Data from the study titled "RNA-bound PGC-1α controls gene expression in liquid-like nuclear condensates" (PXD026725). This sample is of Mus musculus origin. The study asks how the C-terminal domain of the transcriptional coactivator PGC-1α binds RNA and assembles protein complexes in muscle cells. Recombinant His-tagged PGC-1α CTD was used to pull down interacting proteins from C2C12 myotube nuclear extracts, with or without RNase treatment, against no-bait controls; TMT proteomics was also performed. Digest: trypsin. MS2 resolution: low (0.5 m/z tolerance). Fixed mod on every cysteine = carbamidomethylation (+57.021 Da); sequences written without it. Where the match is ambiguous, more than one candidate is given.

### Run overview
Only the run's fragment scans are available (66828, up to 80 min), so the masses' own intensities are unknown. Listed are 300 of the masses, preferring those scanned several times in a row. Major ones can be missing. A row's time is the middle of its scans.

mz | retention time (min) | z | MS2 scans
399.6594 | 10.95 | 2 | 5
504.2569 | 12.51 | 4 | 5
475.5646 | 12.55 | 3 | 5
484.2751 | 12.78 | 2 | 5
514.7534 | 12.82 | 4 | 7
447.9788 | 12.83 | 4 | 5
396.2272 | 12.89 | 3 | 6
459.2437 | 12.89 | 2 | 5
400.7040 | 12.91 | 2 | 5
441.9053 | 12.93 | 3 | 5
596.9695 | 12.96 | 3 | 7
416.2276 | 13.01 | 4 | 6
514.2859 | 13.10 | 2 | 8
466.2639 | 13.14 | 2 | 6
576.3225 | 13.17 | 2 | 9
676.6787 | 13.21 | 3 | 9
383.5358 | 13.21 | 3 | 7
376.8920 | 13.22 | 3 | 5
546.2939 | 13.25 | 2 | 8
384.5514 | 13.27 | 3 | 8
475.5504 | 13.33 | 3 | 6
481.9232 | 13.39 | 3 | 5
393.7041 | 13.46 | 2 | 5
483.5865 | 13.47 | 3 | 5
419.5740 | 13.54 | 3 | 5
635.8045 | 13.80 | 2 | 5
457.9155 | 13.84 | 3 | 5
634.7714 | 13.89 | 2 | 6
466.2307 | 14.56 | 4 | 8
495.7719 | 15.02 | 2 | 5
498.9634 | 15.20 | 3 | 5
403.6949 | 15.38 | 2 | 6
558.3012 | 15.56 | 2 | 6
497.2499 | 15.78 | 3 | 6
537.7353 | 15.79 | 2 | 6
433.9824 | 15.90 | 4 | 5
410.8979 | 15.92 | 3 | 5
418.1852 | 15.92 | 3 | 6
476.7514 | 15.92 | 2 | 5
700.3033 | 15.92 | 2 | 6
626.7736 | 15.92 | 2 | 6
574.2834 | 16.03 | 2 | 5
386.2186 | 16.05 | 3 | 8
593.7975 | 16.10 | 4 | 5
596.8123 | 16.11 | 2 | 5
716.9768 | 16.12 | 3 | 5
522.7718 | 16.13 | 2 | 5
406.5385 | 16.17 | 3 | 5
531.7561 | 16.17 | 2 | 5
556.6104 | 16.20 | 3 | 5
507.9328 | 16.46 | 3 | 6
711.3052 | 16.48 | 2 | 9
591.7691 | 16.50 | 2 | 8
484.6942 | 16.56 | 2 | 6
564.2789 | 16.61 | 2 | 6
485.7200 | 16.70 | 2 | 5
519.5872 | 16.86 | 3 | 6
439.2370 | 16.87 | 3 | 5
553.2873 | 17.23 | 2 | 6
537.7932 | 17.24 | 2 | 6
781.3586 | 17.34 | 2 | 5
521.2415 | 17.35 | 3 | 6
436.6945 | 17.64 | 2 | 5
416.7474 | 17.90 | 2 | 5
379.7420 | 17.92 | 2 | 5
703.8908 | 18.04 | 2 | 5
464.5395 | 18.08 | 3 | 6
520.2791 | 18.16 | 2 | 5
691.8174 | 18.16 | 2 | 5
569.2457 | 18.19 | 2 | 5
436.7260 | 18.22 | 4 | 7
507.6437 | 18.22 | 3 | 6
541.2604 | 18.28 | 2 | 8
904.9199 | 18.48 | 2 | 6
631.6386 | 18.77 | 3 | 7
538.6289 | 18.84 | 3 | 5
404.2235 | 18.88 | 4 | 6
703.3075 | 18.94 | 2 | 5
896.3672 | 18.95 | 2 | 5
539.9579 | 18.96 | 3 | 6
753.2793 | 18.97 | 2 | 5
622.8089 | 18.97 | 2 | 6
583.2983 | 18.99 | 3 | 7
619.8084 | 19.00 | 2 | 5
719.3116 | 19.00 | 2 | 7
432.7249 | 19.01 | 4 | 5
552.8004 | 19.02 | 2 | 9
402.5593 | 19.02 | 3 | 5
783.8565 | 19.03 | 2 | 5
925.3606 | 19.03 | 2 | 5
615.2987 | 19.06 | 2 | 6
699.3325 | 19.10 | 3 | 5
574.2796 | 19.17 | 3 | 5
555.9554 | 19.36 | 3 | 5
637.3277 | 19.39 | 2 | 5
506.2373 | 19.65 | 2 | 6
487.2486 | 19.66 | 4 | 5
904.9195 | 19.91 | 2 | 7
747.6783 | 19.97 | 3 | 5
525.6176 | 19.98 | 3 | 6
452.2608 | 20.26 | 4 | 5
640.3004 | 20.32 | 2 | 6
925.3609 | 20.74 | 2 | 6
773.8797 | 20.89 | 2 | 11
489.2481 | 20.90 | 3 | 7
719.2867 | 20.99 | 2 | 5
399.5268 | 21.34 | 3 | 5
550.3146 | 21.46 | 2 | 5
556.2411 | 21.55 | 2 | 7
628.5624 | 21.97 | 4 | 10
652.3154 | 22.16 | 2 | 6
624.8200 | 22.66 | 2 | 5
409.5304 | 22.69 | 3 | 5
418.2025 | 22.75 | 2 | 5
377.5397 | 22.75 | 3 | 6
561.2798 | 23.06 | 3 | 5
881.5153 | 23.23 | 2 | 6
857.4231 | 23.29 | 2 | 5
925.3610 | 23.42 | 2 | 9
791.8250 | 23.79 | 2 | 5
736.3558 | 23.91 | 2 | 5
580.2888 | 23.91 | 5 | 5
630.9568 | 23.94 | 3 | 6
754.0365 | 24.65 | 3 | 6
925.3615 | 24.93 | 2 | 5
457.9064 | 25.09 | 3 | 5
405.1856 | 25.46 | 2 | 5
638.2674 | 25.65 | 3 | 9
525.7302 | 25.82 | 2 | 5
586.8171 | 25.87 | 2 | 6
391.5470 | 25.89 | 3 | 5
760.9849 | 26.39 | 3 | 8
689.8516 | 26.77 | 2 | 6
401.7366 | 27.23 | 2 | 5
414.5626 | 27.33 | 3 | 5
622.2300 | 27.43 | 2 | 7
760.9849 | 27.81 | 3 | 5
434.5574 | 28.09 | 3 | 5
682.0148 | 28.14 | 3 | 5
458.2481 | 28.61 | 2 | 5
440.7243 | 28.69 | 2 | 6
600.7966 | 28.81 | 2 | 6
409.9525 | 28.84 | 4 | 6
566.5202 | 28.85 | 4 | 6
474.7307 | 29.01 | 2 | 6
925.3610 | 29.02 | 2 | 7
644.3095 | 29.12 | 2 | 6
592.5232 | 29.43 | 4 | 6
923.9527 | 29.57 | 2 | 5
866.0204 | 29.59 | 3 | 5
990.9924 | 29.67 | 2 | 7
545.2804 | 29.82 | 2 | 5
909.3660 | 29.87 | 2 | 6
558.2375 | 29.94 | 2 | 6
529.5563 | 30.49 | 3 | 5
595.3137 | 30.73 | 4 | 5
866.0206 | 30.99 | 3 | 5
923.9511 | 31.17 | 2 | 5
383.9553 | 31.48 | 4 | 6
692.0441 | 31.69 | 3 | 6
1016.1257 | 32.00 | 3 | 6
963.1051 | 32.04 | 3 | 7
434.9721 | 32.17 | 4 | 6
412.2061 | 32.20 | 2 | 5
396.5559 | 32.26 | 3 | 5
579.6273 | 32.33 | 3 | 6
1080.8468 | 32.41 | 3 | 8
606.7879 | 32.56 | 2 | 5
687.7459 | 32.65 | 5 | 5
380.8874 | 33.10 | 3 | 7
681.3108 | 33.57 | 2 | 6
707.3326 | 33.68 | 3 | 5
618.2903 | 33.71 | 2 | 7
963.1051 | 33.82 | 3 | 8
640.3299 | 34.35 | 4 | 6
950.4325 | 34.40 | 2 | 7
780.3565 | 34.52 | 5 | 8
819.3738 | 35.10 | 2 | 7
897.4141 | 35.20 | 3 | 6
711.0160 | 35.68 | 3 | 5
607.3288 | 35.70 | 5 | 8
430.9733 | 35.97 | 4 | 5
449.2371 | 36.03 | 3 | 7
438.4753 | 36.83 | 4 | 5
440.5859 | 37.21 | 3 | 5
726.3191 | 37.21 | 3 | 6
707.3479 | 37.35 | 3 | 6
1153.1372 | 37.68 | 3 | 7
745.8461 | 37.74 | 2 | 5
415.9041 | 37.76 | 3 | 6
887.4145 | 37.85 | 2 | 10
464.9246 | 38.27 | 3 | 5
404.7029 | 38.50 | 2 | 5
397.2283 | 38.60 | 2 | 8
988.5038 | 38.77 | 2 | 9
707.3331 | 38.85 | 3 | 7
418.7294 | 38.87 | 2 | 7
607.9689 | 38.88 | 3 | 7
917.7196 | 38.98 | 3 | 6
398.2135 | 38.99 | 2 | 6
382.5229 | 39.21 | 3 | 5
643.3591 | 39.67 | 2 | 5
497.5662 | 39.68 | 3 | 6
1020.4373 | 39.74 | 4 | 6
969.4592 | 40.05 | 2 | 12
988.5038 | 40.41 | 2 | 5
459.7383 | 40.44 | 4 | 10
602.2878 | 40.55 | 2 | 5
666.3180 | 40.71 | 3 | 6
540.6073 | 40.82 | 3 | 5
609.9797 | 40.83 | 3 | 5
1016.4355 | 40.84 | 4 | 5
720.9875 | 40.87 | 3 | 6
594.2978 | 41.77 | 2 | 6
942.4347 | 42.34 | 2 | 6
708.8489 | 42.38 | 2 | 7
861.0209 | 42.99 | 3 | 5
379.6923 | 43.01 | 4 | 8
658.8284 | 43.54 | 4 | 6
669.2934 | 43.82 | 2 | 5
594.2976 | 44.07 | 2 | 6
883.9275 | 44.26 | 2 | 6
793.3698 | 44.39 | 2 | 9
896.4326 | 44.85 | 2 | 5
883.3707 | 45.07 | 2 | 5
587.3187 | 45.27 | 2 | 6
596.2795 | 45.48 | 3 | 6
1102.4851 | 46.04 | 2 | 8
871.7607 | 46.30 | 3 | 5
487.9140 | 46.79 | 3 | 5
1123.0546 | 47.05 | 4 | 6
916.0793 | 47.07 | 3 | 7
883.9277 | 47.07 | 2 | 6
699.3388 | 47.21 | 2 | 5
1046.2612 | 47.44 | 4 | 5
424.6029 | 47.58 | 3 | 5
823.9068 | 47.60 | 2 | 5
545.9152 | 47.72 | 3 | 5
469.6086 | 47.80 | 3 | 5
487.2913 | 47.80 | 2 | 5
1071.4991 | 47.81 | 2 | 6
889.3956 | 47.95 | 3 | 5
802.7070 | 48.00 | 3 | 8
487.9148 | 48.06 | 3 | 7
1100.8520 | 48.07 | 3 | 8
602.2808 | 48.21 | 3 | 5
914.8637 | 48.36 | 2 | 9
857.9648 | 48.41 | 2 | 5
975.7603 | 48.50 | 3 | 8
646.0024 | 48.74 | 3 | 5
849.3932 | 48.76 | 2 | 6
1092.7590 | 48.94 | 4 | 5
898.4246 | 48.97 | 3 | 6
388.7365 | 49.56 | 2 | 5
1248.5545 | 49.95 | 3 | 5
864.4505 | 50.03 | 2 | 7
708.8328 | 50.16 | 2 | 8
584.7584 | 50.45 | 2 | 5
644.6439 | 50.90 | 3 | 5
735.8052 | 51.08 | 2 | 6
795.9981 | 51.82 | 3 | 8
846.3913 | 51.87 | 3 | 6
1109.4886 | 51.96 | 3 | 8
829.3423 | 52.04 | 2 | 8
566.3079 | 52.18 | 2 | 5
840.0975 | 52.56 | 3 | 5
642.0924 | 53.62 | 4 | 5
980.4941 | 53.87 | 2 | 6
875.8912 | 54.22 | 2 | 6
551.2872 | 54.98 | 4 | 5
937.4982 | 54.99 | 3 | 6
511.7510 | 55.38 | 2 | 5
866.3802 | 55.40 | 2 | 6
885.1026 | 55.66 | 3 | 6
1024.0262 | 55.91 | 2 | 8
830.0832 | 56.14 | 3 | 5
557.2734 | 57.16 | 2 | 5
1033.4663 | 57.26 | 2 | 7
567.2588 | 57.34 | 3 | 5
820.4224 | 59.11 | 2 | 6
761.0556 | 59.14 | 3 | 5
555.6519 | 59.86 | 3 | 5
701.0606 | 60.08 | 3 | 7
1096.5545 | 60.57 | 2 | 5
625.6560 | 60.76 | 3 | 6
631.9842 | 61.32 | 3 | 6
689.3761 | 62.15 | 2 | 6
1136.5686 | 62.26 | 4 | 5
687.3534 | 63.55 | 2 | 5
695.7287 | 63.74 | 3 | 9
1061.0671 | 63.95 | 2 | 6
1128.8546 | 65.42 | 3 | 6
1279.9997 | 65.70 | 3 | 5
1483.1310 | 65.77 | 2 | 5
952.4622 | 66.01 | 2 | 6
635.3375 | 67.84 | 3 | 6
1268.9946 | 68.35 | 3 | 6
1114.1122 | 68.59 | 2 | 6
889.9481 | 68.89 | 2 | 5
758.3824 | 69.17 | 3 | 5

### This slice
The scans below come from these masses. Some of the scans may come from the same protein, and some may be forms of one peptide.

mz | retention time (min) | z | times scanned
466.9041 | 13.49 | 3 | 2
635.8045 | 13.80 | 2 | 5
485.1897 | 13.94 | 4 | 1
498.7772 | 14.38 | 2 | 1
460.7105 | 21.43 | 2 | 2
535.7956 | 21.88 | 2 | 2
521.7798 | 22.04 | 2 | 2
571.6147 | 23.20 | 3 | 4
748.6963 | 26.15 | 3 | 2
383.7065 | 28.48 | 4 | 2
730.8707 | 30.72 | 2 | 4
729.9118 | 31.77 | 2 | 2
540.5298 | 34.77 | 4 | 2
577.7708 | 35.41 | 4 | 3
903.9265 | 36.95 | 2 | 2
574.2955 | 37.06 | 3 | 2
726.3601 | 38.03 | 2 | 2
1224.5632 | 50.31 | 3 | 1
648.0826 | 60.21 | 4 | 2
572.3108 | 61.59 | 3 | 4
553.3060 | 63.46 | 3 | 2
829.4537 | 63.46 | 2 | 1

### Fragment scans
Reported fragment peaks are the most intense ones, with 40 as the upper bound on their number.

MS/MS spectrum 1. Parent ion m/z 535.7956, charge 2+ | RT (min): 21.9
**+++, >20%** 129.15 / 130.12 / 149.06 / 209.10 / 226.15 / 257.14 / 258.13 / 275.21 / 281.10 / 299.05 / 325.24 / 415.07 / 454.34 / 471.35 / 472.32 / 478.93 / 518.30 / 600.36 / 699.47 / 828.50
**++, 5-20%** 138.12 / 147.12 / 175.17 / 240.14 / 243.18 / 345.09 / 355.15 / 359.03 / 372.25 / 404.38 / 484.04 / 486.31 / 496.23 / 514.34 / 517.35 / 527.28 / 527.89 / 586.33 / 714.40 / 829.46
Shortlist:
- QEVIQTPAGK 85%
- VGGGEEAVPKK 10%
Different peptides fit this precursor.
Identified fragments for the first candidate: 147.12 is y1; 275.21 is y3; 372.25 is y4; 714.40 is y7; 258.13 is b2; 699.47 is b6; 129.15 is y1-H2O; 257.14 is y3-H2O; 240.14 is b2-H2O

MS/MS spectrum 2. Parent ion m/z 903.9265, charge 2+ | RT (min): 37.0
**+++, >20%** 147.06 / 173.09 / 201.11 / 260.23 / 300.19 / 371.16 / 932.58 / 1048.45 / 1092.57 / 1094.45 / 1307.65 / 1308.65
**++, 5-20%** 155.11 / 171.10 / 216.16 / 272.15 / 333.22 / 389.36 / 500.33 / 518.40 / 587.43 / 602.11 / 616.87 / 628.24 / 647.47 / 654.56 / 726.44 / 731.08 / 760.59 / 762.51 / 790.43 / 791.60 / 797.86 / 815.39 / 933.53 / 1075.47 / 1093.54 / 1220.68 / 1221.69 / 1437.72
Shortlist:
- AEVAESKCGDLEEELK 99%
Identified fragments: 147.06 is y1; 260.23 is y2; 389.36 is y3; 518.40 is y4; 647.47 is y5; 760.59 is y6; 932.58 is y8; 1092.57 is y9; 1220.68 is y10; 1307.65 is y11; 654.56 is y11(2+); 201.11 is b2; 300.19 is b3; 371.16 is b4; 500.33 is b5; 587.43 is b6; 1075.47 is y9-NH3; 602.11 is y10-H2O(2+); 173.09 is a2; 272.15 is a3; 933.53 is y8+i; 1093.54 is y9+i; 1308.65 is y11+i

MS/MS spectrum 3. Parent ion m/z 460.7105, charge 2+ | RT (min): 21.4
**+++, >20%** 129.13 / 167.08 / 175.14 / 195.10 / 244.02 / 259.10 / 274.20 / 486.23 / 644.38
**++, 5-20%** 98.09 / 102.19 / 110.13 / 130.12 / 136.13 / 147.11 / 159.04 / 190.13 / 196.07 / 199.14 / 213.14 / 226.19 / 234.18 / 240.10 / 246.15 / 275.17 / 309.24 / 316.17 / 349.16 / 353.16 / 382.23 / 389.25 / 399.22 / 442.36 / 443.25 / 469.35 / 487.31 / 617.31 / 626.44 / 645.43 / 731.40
Shortlist:
- EM[Oxidation]GTPDVR 95%
Identified fragments: 175.14 is y1; 274.20 is y2; 389.25 is y3; 486.23 is y4; 644.38 is y6; 626.44 is y6-H2O; 259.10 is b2-H2O; 316.17 is b3-H2O; 102.19 is a1; 487.31 is y4+i; 645.43 is y6+i

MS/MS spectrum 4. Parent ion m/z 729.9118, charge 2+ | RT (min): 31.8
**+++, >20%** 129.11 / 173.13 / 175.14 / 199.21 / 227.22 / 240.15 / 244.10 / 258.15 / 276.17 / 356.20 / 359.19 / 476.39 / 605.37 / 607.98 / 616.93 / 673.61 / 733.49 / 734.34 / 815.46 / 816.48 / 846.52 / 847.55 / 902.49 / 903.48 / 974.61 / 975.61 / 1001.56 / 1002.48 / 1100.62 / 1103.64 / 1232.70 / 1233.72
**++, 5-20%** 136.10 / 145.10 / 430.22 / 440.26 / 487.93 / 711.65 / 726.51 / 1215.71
Shortlist:
- LLEEKLKEAETR 99%
Identified fragments: 175.14 is y1; 276.17 is y2; 476.39 is y4; 605.37 is y5; 733.49 is y6; 846.52 is y7; 974.61 is y8; 487.93 is y8(2+); 1103.64 is y9; 1232.70 is y10; 616.93 is y10(2+); 673.61 is y11(2+); 227.22 is b2; 356.20 is b3; 726.51 is b6; 258.15 is y2-H2O; 1215.71 is y10-NH3; 199.21 is a2; 734.34 is y6+i; 847.55 is y7+i; 975.61 is y8+i; 1233.72 is y10+i

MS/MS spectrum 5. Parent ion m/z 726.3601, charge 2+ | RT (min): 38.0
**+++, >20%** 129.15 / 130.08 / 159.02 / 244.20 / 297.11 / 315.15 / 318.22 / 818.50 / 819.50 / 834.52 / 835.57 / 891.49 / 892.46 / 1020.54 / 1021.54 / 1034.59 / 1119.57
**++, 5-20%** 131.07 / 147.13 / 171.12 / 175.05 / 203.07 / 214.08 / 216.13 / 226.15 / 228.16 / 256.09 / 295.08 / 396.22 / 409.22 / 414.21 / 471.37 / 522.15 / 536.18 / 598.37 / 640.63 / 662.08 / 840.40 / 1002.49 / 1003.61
Shortlist:
- SASSVEGPSGALYAR 99%
Identified fragments: 175.05 is y1; 409.22 is y3; 522.15 is y4; 834.52 is y8; 891.49 is y9; 1020.54 is y10; 1119.57 is y11; 159.02 is b2; 1002.49 is y10-H2O; 315.15 is b4-H2O; 414.21 is b5-H2O; 228.16 is y2-H2O or b3-H2O; 835.57 is y8+i; 892.46 is y9+i; 1021.54 is y10+i

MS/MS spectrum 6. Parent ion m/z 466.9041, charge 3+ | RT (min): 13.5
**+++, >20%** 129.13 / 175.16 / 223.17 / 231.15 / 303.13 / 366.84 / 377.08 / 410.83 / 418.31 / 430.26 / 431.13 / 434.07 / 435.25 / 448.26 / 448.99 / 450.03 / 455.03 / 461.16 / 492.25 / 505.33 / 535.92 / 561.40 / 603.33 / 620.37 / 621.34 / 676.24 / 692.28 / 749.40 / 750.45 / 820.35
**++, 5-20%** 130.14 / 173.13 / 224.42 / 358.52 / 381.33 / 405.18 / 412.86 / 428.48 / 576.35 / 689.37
Shortlist:
- EAKHIAEDSDRK 99%
Identified fragments: 303.13 is y2; 418.31 is y3; 505.33 is y4; 620.37 is y5; 749.40 is y6; 820.35 is y7; 410.83 is y7(2+); 535.92 is y9(2+); 129.13 is y1-H2O; 603.33 is y5-NH3; 561.40 is b5-H2O; 381.33 is b7-H2O(2+); 173.13 is a2; 461.16 is parent-H2O(3+); 621.34 is y5+i; 750.45 is y6+i

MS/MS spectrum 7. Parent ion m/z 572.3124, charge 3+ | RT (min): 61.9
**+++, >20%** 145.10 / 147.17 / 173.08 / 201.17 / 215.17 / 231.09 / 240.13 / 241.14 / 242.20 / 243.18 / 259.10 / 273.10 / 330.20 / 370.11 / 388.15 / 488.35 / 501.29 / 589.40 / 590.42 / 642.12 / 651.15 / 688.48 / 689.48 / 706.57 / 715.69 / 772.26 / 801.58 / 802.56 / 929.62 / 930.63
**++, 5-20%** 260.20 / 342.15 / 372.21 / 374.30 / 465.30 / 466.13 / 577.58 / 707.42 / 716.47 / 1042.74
Shortlist:
- GDLEEELKIVTNNLK 99%
Identified fragments: 147.17 is y1; 374.30 is y3; 488.35 is y4; 589.40 is y5; 688.48 is y6; 801.58 is y7; 929.62 is y8; 465.30 is y8(2+); 1042.74 is y9; 651.15 is y11(2+); 715.69 is y12(2+); 772.26 is y13(2+); 173.08 is b2; 242.20 is y2-H2O; 577.58 is y10-H2O(2+); 145.10 is a2; 590.42 is y5+i; 689.48 is y6+i; 802.56 is y7+i; 930.63 is y8+i

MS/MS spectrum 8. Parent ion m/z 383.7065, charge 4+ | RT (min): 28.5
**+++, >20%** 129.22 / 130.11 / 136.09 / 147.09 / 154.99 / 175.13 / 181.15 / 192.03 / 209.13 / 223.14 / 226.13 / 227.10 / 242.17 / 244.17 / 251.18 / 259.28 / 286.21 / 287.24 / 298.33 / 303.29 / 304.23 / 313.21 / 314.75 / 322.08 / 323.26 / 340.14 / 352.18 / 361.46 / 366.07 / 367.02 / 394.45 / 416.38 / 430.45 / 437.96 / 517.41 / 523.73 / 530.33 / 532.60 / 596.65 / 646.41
Shortlist:
- AHLKECFETLKR 99%
Identified fragments: 175.13 is y1; 303.29 is y2; 416.38 is y3; 517.41 is y4; 646.41 is y5; 209.13 is b2; 322.08 is b3; 286.21 is y2-NH3; 181.15 is a2; 259.28 is y4(2+) or y6-H2O(3+)

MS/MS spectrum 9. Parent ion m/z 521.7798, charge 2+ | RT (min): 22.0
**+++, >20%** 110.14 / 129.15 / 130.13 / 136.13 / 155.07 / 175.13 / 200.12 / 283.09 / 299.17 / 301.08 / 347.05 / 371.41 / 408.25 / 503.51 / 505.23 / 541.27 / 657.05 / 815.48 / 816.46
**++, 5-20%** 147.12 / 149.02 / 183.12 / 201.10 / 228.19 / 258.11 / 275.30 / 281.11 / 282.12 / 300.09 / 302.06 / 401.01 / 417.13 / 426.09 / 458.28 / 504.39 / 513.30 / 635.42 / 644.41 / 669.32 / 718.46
Shortlist:
- NIPNVDDKK 99%
Identified fragments: 147.12 is y1; 275.30 is y2; 505.23 is y4; 718.46 is y6; 815.48 is y7; 408.25 is y7(2+); 228.19 is b2; 129.15 is y1-H2O; 258.11 is y2-NH3; 635.42 is b6-H2O; 200.12 is a2; 816.46 is y7+i

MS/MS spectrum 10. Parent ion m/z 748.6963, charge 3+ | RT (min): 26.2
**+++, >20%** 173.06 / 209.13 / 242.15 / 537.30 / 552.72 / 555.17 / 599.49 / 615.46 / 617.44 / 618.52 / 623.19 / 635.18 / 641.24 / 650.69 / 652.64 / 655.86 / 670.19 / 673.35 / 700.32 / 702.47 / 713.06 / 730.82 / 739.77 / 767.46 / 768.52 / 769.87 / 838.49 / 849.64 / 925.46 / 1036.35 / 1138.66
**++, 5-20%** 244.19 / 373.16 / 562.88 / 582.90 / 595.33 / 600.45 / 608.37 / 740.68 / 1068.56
Shortlist:
- TASASEASGSEKAAASAPAPETPR 90%
Identified fragments: 373.16 is y3; 599.49 is y5; 670.19 is y6; 767.46 is y7; 838.49 is y8; 925.46 is y9; 1138.66 is y12; 849.64 is y18(2+); 173.06 is b2; 618.52 is b7; 739.77 is b17(2+); 242.15 is b3-H2O; 730.82 is b17-H2O(2+) or b17-NH3(2+); 768.52 is y7+i

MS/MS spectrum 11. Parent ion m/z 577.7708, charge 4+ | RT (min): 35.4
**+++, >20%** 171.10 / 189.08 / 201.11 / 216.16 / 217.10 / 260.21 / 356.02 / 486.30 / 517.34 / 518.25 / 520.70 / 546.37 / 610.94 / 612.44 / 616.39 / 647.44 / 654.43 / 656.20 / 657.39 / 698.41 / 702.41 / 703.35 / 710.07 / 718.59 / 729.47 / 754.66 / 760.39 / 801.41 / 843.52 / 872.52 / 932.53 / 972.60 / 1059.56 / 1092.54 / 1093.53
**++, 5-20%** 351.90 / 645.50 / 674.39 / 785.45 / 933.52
Relative to scan 2, the neutral mass is about 501.22 Da heavier. Recurring here: that scan's y2, y5, y6, y8, y9 and y11(2+). Shifted by that mass: that scan's b2 to 702.41 (b6 here), b3 to 801.41 (b7 here), b4 to 872.52 (b8 here).
Shortlist:
- SEERAEVAESKCGDLEEELK 99%
Identified fragments: 260.21 is y2; 647.44 is y5; 760.39 is y6; 932.53 is y8; 1092.54 is y9; 610.94 is y10(2+); 654.43 is y11(2+); 754.66 is y13(2+); 698.41 is y18(3+); 217.10 is b2; 702.41 is b6; 351.90 is b6(2+); 801.41 is b7; 872.52 is b8; 517.34 is b14(3+); 645.50 is y11-H2O(2+); 189.08 is a2; 674.39 is a6; 703.35 is b6+i; 933.52 is y8+i; 1093.53 is y9+i

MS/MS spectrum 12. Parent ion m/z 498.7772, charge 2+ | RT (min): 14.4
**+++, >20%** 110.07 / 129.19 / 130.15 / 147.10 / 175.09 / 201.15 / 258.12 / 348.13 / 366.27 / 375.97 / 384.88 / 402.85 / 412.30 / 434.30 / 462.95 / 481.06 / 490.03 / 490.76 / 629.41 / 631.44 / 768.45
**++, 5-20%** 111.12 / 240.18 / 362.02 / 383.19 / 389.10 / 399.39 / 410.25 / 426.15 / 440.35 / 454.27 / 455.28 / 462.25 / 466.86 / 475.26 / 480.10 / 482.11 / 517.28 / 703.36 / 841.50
Shortlist:
- EVHNKLEK 99%
Identified fragments: 147.10 is y1; 389.10 is y3; 517.28 is y4; 631.44 is y5; 768.45 is y6; 384.88 is y6(2+); 434.30 is y7(2+); 366.27 is b3; 480.10 is b4; 129.19 is y1-H2O; 348.13 is b3-H2O; 462.25 is b4-H2O; 703.36 is b6-H2O; 201.15 is a2; 490.03 is parent-H2O(2+); 110.07 is imm H

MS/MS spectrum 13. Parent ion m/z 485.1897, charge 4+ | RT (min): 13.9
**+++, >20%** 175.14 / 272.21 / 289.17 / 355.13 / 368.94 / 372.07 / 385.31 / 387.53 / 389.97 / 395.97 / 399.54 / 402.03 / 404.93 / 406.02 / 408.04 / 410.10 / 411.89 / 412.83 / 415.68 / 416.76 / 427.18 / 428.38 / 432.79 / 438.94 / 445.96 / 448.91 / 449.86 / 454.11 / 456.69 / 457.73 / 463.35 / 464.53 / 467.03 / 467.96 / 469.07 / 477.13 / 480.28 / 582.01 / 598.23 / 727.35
Shortlist:
- CEHACQCQHGTCHPR 99%
Identified fragments: 175.14 is y1; 272.21 is y2; 727.35 is y6; 432.79 is y7(2+); 289.17 is y7(3+); 427.18 is b3; 404.93 is b9(3+)

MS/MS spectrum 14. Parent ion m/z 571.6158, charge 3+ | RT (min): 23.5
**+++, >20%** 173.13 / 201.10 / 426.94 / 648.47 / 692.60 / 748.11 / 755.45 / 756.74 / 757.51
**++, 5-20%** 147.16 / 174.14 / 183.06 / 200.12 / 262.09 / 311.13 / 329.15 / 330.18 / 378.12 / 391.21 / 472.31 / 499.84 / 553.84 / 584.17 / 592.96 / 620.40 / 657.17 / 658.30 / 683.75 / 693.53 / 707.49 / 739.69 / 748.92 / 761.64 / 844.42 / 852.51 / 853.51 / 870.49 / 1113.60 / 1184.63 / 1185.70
Shortlist:
- SLEAQADKYSTKEDK 99%
Identified fragments: 147.16 is y1; 262.09 is y2; 391.21 is y3; 620.40 is y5; 707.49 is y6; 870.49 is y7; 499.84 is y8(2+); 1113.60 is y9; 1184.63 is y10; 592.96 is y10(2+); 657.17 is y11(2+); 692.60 is y12(2+); 756.74 is y13(2+); 201.10 is b2; 426.94 is y7-H2O(2+); 748.11 is y13-H2O(2+); 183.06 is b2-H2O; 173.13 is a2; 1185.70 is y10+i

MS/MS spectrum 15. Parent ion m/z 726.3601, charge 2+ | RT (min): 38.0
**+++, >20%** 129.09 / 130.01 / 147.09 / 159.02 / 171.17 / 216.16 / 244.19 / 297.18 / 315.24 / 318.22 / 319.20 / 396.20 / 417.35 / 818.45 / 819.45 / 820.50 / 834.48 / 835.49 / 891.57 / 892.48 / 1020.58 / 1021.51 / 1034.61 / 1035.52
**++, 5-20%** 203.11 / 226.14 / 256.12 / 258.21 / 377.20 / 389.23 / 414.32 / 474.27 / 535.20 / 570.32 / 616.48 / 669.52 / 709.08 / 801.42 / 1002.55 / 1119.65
Same precursor as scan 5 and at about the same time. Shared peaks include that scan's b2, y8, y9, y10 and y11.
Shortlist:
- SASSVEGPSGALYAR 90%
Identified fragments: 834.48 is y8; 891.57 is y9; 1020.58 is y10; 1119.65 is y11; 159.02 is b2; 1002.55 is y10-H2O; 315.24 is b4-H2O; 414.32 is b5-H2O; 835.49 is y8+i; 892.48 is y9+i; 1021.51 is y10+i

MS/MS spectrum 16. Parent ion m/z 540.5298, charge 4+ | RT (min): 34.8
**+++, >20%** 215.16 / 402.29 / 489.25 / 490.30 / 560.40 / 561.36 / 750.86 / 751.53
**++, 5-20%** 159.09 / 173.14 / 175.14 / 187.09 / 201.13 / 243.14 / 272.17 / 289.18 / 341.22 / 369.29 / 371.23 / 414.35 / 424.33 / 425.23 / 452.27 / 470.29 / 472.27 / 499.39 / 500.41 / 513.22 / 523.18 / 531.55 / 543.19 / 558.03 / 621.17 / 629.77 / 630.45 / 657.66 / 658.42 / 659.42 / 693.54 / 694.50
Shortlist:
- LEQAEKKATDAEADVASLNR 99%
Identified fragments: 175.14 is y1; 289.18 is y2; 402.29 is y3; 489.25 is y4; 560.40 is y5; 659.42 is y6; 523.18 is y10(2+); 243.14 is b2; 371.23 is b3; 693.54 is b13(2+); 750.86 is b14(2+); 272.17 is y2-NH3; 472.27 is y4-NH3; 424.33 is b4-H2O; 341.22 is b6-H2O(2+); 215.16 is a2; 490.30 is y4+i; 561.36 is y5+i

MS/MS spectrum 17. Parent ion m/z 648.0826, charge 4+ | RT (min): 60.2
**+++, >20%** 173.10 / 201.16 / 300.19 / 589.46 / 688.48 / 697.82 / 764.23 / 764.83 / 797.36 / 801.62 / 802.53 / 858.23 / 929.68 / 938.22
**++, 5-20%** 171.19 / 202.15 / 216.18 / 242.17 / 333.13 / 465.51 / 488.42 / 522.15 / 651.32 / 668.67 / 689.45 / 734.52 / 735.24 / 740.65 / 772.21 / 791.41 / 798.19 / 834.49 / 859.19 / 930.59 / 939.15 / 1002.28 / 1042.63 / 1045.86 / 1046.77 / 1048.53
Compared with scan 2, this peptide measures about 782.46 Da heavier. Recurring here: scan 2's b2 and b3. Moved by the same mass, divided by the ion's charge: that scan's y1 to 929.68 (y8 here), y11(2+) to 1045.86 (y18(2+) here).
Shortlist:
- AEVAESKCGDLEEELKIVTNNLK 99%
Identified fragments: 488.42 is y4; 589.46 is y5; 688.48 is y6; 801.62 is y7; 929.68 is y8; 465.51 is y8(2+); 522.15 is y9(2+); 651.32 is y11(2+); 772.21 is y13(2+); 858.23 is y15(2+); 938.22 is y16(2+); 1002.28 is y17(2+); 668.67 is y17(3+); 1045.86 is y18(2+); 697.82 is y18(3+); 740.65 is y19(3+); 764.23 is y20(3+); 797.36 is y21(3+); 201.16 is b2; 300.19 is b3; 173.10 is a2; 1042.63 is y9 or b19-H2O(2+); 689.45 is y6+i; 802.53 is y7+i; 930.59 is y8+i

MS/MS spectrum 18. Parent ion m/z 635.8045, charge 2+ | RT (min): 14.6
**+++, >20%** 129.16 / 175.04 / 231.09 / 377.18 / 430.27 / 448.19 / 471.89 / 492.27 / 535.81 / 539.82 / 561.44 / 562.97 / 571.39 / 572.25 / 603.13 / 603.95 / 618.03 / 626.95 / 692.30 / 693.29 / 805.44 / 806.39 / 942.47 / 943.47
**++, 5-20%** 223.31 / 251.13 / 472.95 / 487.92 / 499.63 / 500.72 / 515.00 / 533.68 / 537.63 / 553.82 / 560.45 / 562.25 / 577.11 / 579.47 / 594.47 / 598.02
Against scan 6, this peptide measures about 128.10 Da lighter. Moved by the same mass, divided by the ion's charge: scan 6's y2 to 175.04 (y1 here), y4 to 377.18 (y3 here), y5 to 492.27 (y4 here), y7 to 692.30 (y6 here), y9(2+) to 471.89 (y8(2+) here).
Shortlist:
- EAKHIAEDSDR 99%
Identified fragments: 175.04 is y1; 377.18 is y3; 492.27 is y4; 692.30 is y6; 805.44 is y7; 942.47 is y8; 471.89 is y8(2+); 535.81 is y9(2+); 571.39 is y10(2+); 579.47 is b5; 561.44 is b5-H2O; 448.19 is b4-H2O or b8(2+); 626.95 is parent-H2O(2+); 693.29 is y6+i; 806.39 is y7+i; 943.47 is y8+i

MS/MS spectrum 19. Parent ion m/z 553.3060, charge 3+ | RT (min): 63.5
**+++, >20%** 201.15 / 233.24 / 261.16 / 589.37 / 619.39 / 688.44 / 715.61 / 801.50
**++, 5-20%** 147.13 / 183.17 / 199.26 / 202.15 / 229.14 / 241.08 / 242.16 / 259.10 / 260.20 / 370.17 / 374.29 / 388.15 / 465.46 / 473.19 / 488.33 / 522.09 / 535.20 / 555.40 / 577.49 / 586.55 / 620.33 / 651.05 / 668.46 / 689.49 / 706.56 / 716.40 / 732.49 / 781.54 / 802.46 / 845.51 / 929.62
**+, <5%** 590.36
Relative to scan 7, the neutral mass is about 57.02 Da lighter. The peaks in common include scan 7's y4, y5, y6, y7, y8, y8(2+), y11(2+) and y12(2+).
Shortlist:
- DLEEELKIVTNNLK 99%
Identified fragments: 147.13 is y1; 374.29 is y3; 488.33 is y4; 589.37 is y5; 688.44 is y6; 801.50 is y7; 929.62 is y8; 465.46 is y8(2+); 522.09 is y9(2+); 586.55 is y10(2+); 651.05 is y11(2+); 715.61 is y12(2+); 229.14 is b2; 706.56 is y12-H2O(2+); 201.15 is a2; 590.36 is y5+i; 689.49 is y6+i; 802.46 is y7+i

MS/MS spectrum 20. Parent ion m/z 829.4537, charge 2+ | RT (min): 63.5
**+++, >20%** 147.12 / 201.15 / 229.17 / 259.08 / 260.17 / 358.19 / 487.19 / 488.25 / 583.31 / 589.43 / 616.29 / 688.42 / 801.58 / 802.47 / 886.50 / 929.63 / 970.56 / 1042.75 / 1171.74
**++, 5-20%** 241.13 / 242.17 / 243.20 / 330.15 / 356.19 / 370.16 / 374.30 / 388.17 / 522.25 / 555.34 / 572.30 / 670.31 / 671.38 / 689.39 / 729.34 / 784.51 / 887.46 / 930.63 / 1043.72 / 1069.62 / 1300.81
Same neutral mass as scan 19, in a different charge state and at about the same time. The peaks in common include scan 19's b2, y1, y3, y5, y6, y7 and y8.
Shortlist:
- DLEEELKIVTNNLK 99%
Identified fragments: 147.12 is y1; 374.30 is y3; 589.43 is y5; 688.42 is y6; 801.58 is y7; 929.63 is y8; 1042.75 is y9; 1171.74 is y10; 1300.81 is y11; 229.17 is b2; 358.19 is b3; 487.19 is b4; 616.29 is b5; 729.34 is b6; 970.56 is b8; 1069.62 is b9; 242.17 is y2-H2O; 356.19 is y3-H2O; 572.30 is y5-NH3; 671.38 is y6-NH3; 784.51 is y7-NH3; 201.15 is a2; 330.15 is a3; 689.39 is y6+i; 802.47 is y7+i; 930.63 is y8+i; 1043.72 is y9+i

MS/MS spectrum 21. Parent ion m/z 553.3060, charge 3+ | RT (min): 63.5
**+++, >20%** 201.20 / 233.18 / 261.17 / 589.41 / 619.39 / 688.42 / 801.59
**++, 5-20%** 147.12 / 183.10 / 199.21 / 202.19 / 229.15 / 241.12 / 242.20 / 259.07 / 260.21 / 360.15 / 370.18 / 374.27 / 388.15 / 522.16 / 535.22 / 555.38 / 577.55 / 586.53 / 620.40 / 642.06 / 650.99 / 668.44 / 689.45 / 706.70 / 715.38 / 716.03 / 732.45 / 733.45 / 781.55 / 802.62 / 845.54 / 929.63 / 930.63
The same precursor as scan 19 and at about the same time. The peaks in common include that scan's y5, y6, y7, y8, y9(2+), y10(2+), y11(2+) and y12(2+).
Shortlist:
- DLEEELKIVTNNLK 99%
Identified fragments: 147.12 is y1; 374.27 is y3; 589.41 is y5; 688.42 is y6; 801.59 is y7; 929.63 is y8; 522.16 is y9(2+); 586.53 is y10(2+); 650.99 is y11(2+); 715.38 is y12(2+); 229.15 is b2; 535.22 is b9(2+); 642.06 is y11-H2O(2+); 201.20 is a2; 689.45 is y6+i; 802.62 is y7+i; 930.63 is y8+i

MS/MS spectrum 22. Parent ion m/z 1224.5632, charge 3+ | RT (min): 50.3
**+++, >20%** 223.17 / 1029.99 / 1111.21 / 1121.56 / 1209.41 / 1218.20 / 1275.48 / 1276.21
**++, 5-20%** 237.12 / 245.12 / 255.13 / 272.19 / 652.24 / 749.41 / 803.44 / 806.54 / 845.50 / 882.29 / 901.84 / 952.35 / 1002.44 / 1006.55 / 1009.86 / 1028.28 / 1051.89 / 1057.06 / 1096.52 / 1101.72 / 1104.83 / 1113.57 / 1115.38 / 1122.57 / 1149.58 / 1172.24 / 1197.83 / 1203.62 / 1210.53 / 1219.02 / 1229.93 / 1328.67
Shortlist: unidentified

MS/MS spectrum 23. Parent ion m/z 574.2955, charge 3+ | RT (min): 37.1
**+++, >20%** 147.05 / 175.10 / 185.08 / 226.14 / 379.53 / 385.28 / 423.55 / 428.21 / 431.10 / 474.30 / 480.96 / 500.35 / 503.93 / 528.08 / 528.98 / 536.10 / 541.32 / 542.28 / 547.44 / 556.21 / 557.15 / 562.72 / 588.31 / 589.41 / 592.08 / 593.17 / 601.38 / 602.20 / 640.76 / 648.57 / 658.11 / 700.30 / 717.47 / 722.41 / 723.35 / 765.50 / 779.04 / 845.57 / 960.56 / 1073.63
Shortlist:
- M[Oxidation]QMLKLDKENAIDR 50%
- M[Oxidation]QMLKLDKENALDR 50%
The I/L forms fit the peaks equally well.
Identified fragments for the first candidate: 175.10 is y1; 474.30 is y4; 588.31 is y5; 717.47 is y6; 845.57 is y7; 423.55 is y7(2+); 960.56 is y8; 480.96 is y8(2+); 1073.63 is y9; 601.38 is y10(2+); 658.11 is y11(2+); 723.35 is y12(2+); 700.30 is y6-NH3

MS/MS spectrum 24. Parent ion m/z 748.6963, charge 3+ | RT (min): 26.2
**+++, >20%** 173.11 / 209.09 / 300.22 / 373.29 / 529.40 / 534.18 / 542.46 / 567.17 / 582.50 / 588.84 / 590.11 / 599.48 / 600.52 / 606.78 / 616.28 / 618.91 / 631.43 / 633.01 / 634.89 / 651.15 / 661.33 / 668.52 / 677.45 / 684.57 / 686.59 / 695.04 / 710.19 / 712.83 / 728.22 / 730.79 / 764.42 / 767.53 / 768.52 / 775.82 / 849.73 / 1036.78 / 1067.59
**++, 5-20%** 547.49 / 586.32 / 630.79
Same precursor as scan 10 and at about the same time. Shared peaks include scan 10's b2, y3, y5, y7 and y18(2+).
Shortlist:
- TASASEASGSEKAAASAPAPETPR 90%
Identified fragments: 373.29 is y3; 599.48 is y5; 300.22 is y5(2+); 767.53 is y7; 1067.59 is y11; 849.73 is y18(2+); 1036.78 is y22(2+); 173.11 is b2; 547.49 is b6; 529.40 is b6-H2O; 695.04 is b16-H2O(2+); 677.45 is a8; 768.52 is y7+i

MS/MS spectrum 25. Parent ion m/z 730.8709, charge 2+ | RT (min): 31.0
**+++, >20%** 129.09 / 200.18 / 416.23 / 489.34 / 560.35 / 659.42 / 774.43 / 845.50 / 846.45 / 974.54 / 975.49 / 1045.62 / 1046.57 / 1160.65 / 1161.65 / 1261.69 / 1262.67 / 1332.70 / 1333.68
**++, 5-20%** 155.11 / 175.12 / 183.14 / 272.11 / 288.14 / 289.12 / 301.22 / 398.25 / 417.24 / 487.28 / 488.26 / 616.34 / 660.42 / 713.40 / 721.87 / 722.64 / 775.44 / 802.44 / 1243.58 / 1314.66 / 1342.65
Against scan 16, this peptide measures about 698.36 Da lighter. Shared peaks include that scan's y1, y4, y5 and y6.
Shortlist:
- KATDAEADVASLNR 99%
Identified fragments: 175.12 is y1; 489.34 is y4; 560.35 is y5; 659.42 is y6; 774.43 is y7; 845.50 is y8; 974.54 is y9; 1045.62 is y10; 1160.65 is y11; 1261.69 is y12; 1332.70 is y13; 200.18 is b2; 301.22 is b3; 416.23 is b4; 487.28 is b5; 616.34 is b6; 802.44 is b8; 272.11 is y2-NH3; 1243.58 is y12-H2O; 1314.66 is y13-H2O; 183.14 is b2-NH3; 398.25 is b4-H2O; 721.87 is parent-H2O(2+); 660.42 is y6+i; 775.44 is y7+i; 846.45 is y8+i; 975.49 is y9+i; 1046.57 is y10+i; 1161.65 is y11+i; 1262.67 is y12+i; 1333.68 is y13+i

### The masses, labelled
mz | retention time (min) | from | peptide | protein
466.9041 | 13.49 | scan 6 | EAKHIAEDSDRK | Tpm2
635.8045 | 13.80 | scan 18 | EAKHIAEDSDR | Tpm2
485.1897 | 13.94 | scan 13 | CEHACQCQHGTCHPR | Scarf2
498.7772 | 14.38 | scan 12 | EVHNKLEK | Mnt
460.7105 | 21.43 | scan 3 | EM[Oxidation]GTPDVR | Rpl31
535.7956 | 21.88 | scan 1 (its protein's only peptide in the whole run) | QEVIQTPAGK | Krbox5 (rests on one peptide)
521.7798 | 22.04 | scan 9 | NIPNVDDKK | Mnt
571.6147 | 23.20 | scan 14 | SLEAQADKYSTKEDK | Tpm2
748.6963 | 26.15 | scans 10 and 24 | TASASEASGSEKAAASAPAPETPR | Scarf2
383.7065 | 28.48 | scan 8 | AHLKECFETLKR | Mnt
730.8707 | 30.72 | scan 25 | KATDAEADVASLNR | Tpm2 (or a close relative)
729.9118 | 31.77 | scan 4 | LLEEKLKEAETR | Tpm2
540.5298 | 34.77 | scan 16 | LEQAEKKATDAEADVASLNR | Tpm2
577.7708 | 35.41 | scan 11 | SEERAEVAESKCGDLEEELK | Tpm2
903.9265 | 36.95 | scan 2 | AEVAESKCGDLEEELK | Tpm2
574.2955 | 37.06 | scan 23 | M[Oxidation]QMLKLDKENAIDR (I or L uncertain) | Tpm2 (or a close relative)
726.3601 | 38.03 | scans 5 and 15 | SASSVEGPSGALYAR | Scarf2
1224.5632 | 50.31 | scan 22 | unknown | -
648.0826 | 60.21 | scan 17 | AEVAESKCGDLEEELKIVTNNLK | Tpm2
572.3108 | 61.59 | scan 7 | GDLEEELKIVTNNLK | Tpm2
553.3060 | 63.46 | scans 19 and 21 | DLEEELKIVTNNLK | Tpm2
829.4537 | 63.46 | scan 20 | DLEEELKIVTNNLK | Tpm2

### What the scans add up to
- Scans 2, 4, 6, 7, 11, 14, 16, 17, 18, 19, 20, 21, 23 and 25: 12 peptides of Tropomyosin beta chain (Tpm2, P58774). These scans cover residues 8-21, 71-90, 150-161, 179-220 and 227-238 of its 284 residues. 2 of the peptides could also come from a close relative.
- Scans 5, 10, 13, 15 and 24: 3 peptides of Scavenger receptor class F member 2 (Scarf2, P59222). These scans cover residues 144-158, 603-617 and 780-803 of its 833 residues.
- Scans 8, 9 and 12: 3 peptides of Max-binding protein MNT (Mnt, O08789). These scans cover residues 225-232 and 236-256 of its 591 residues.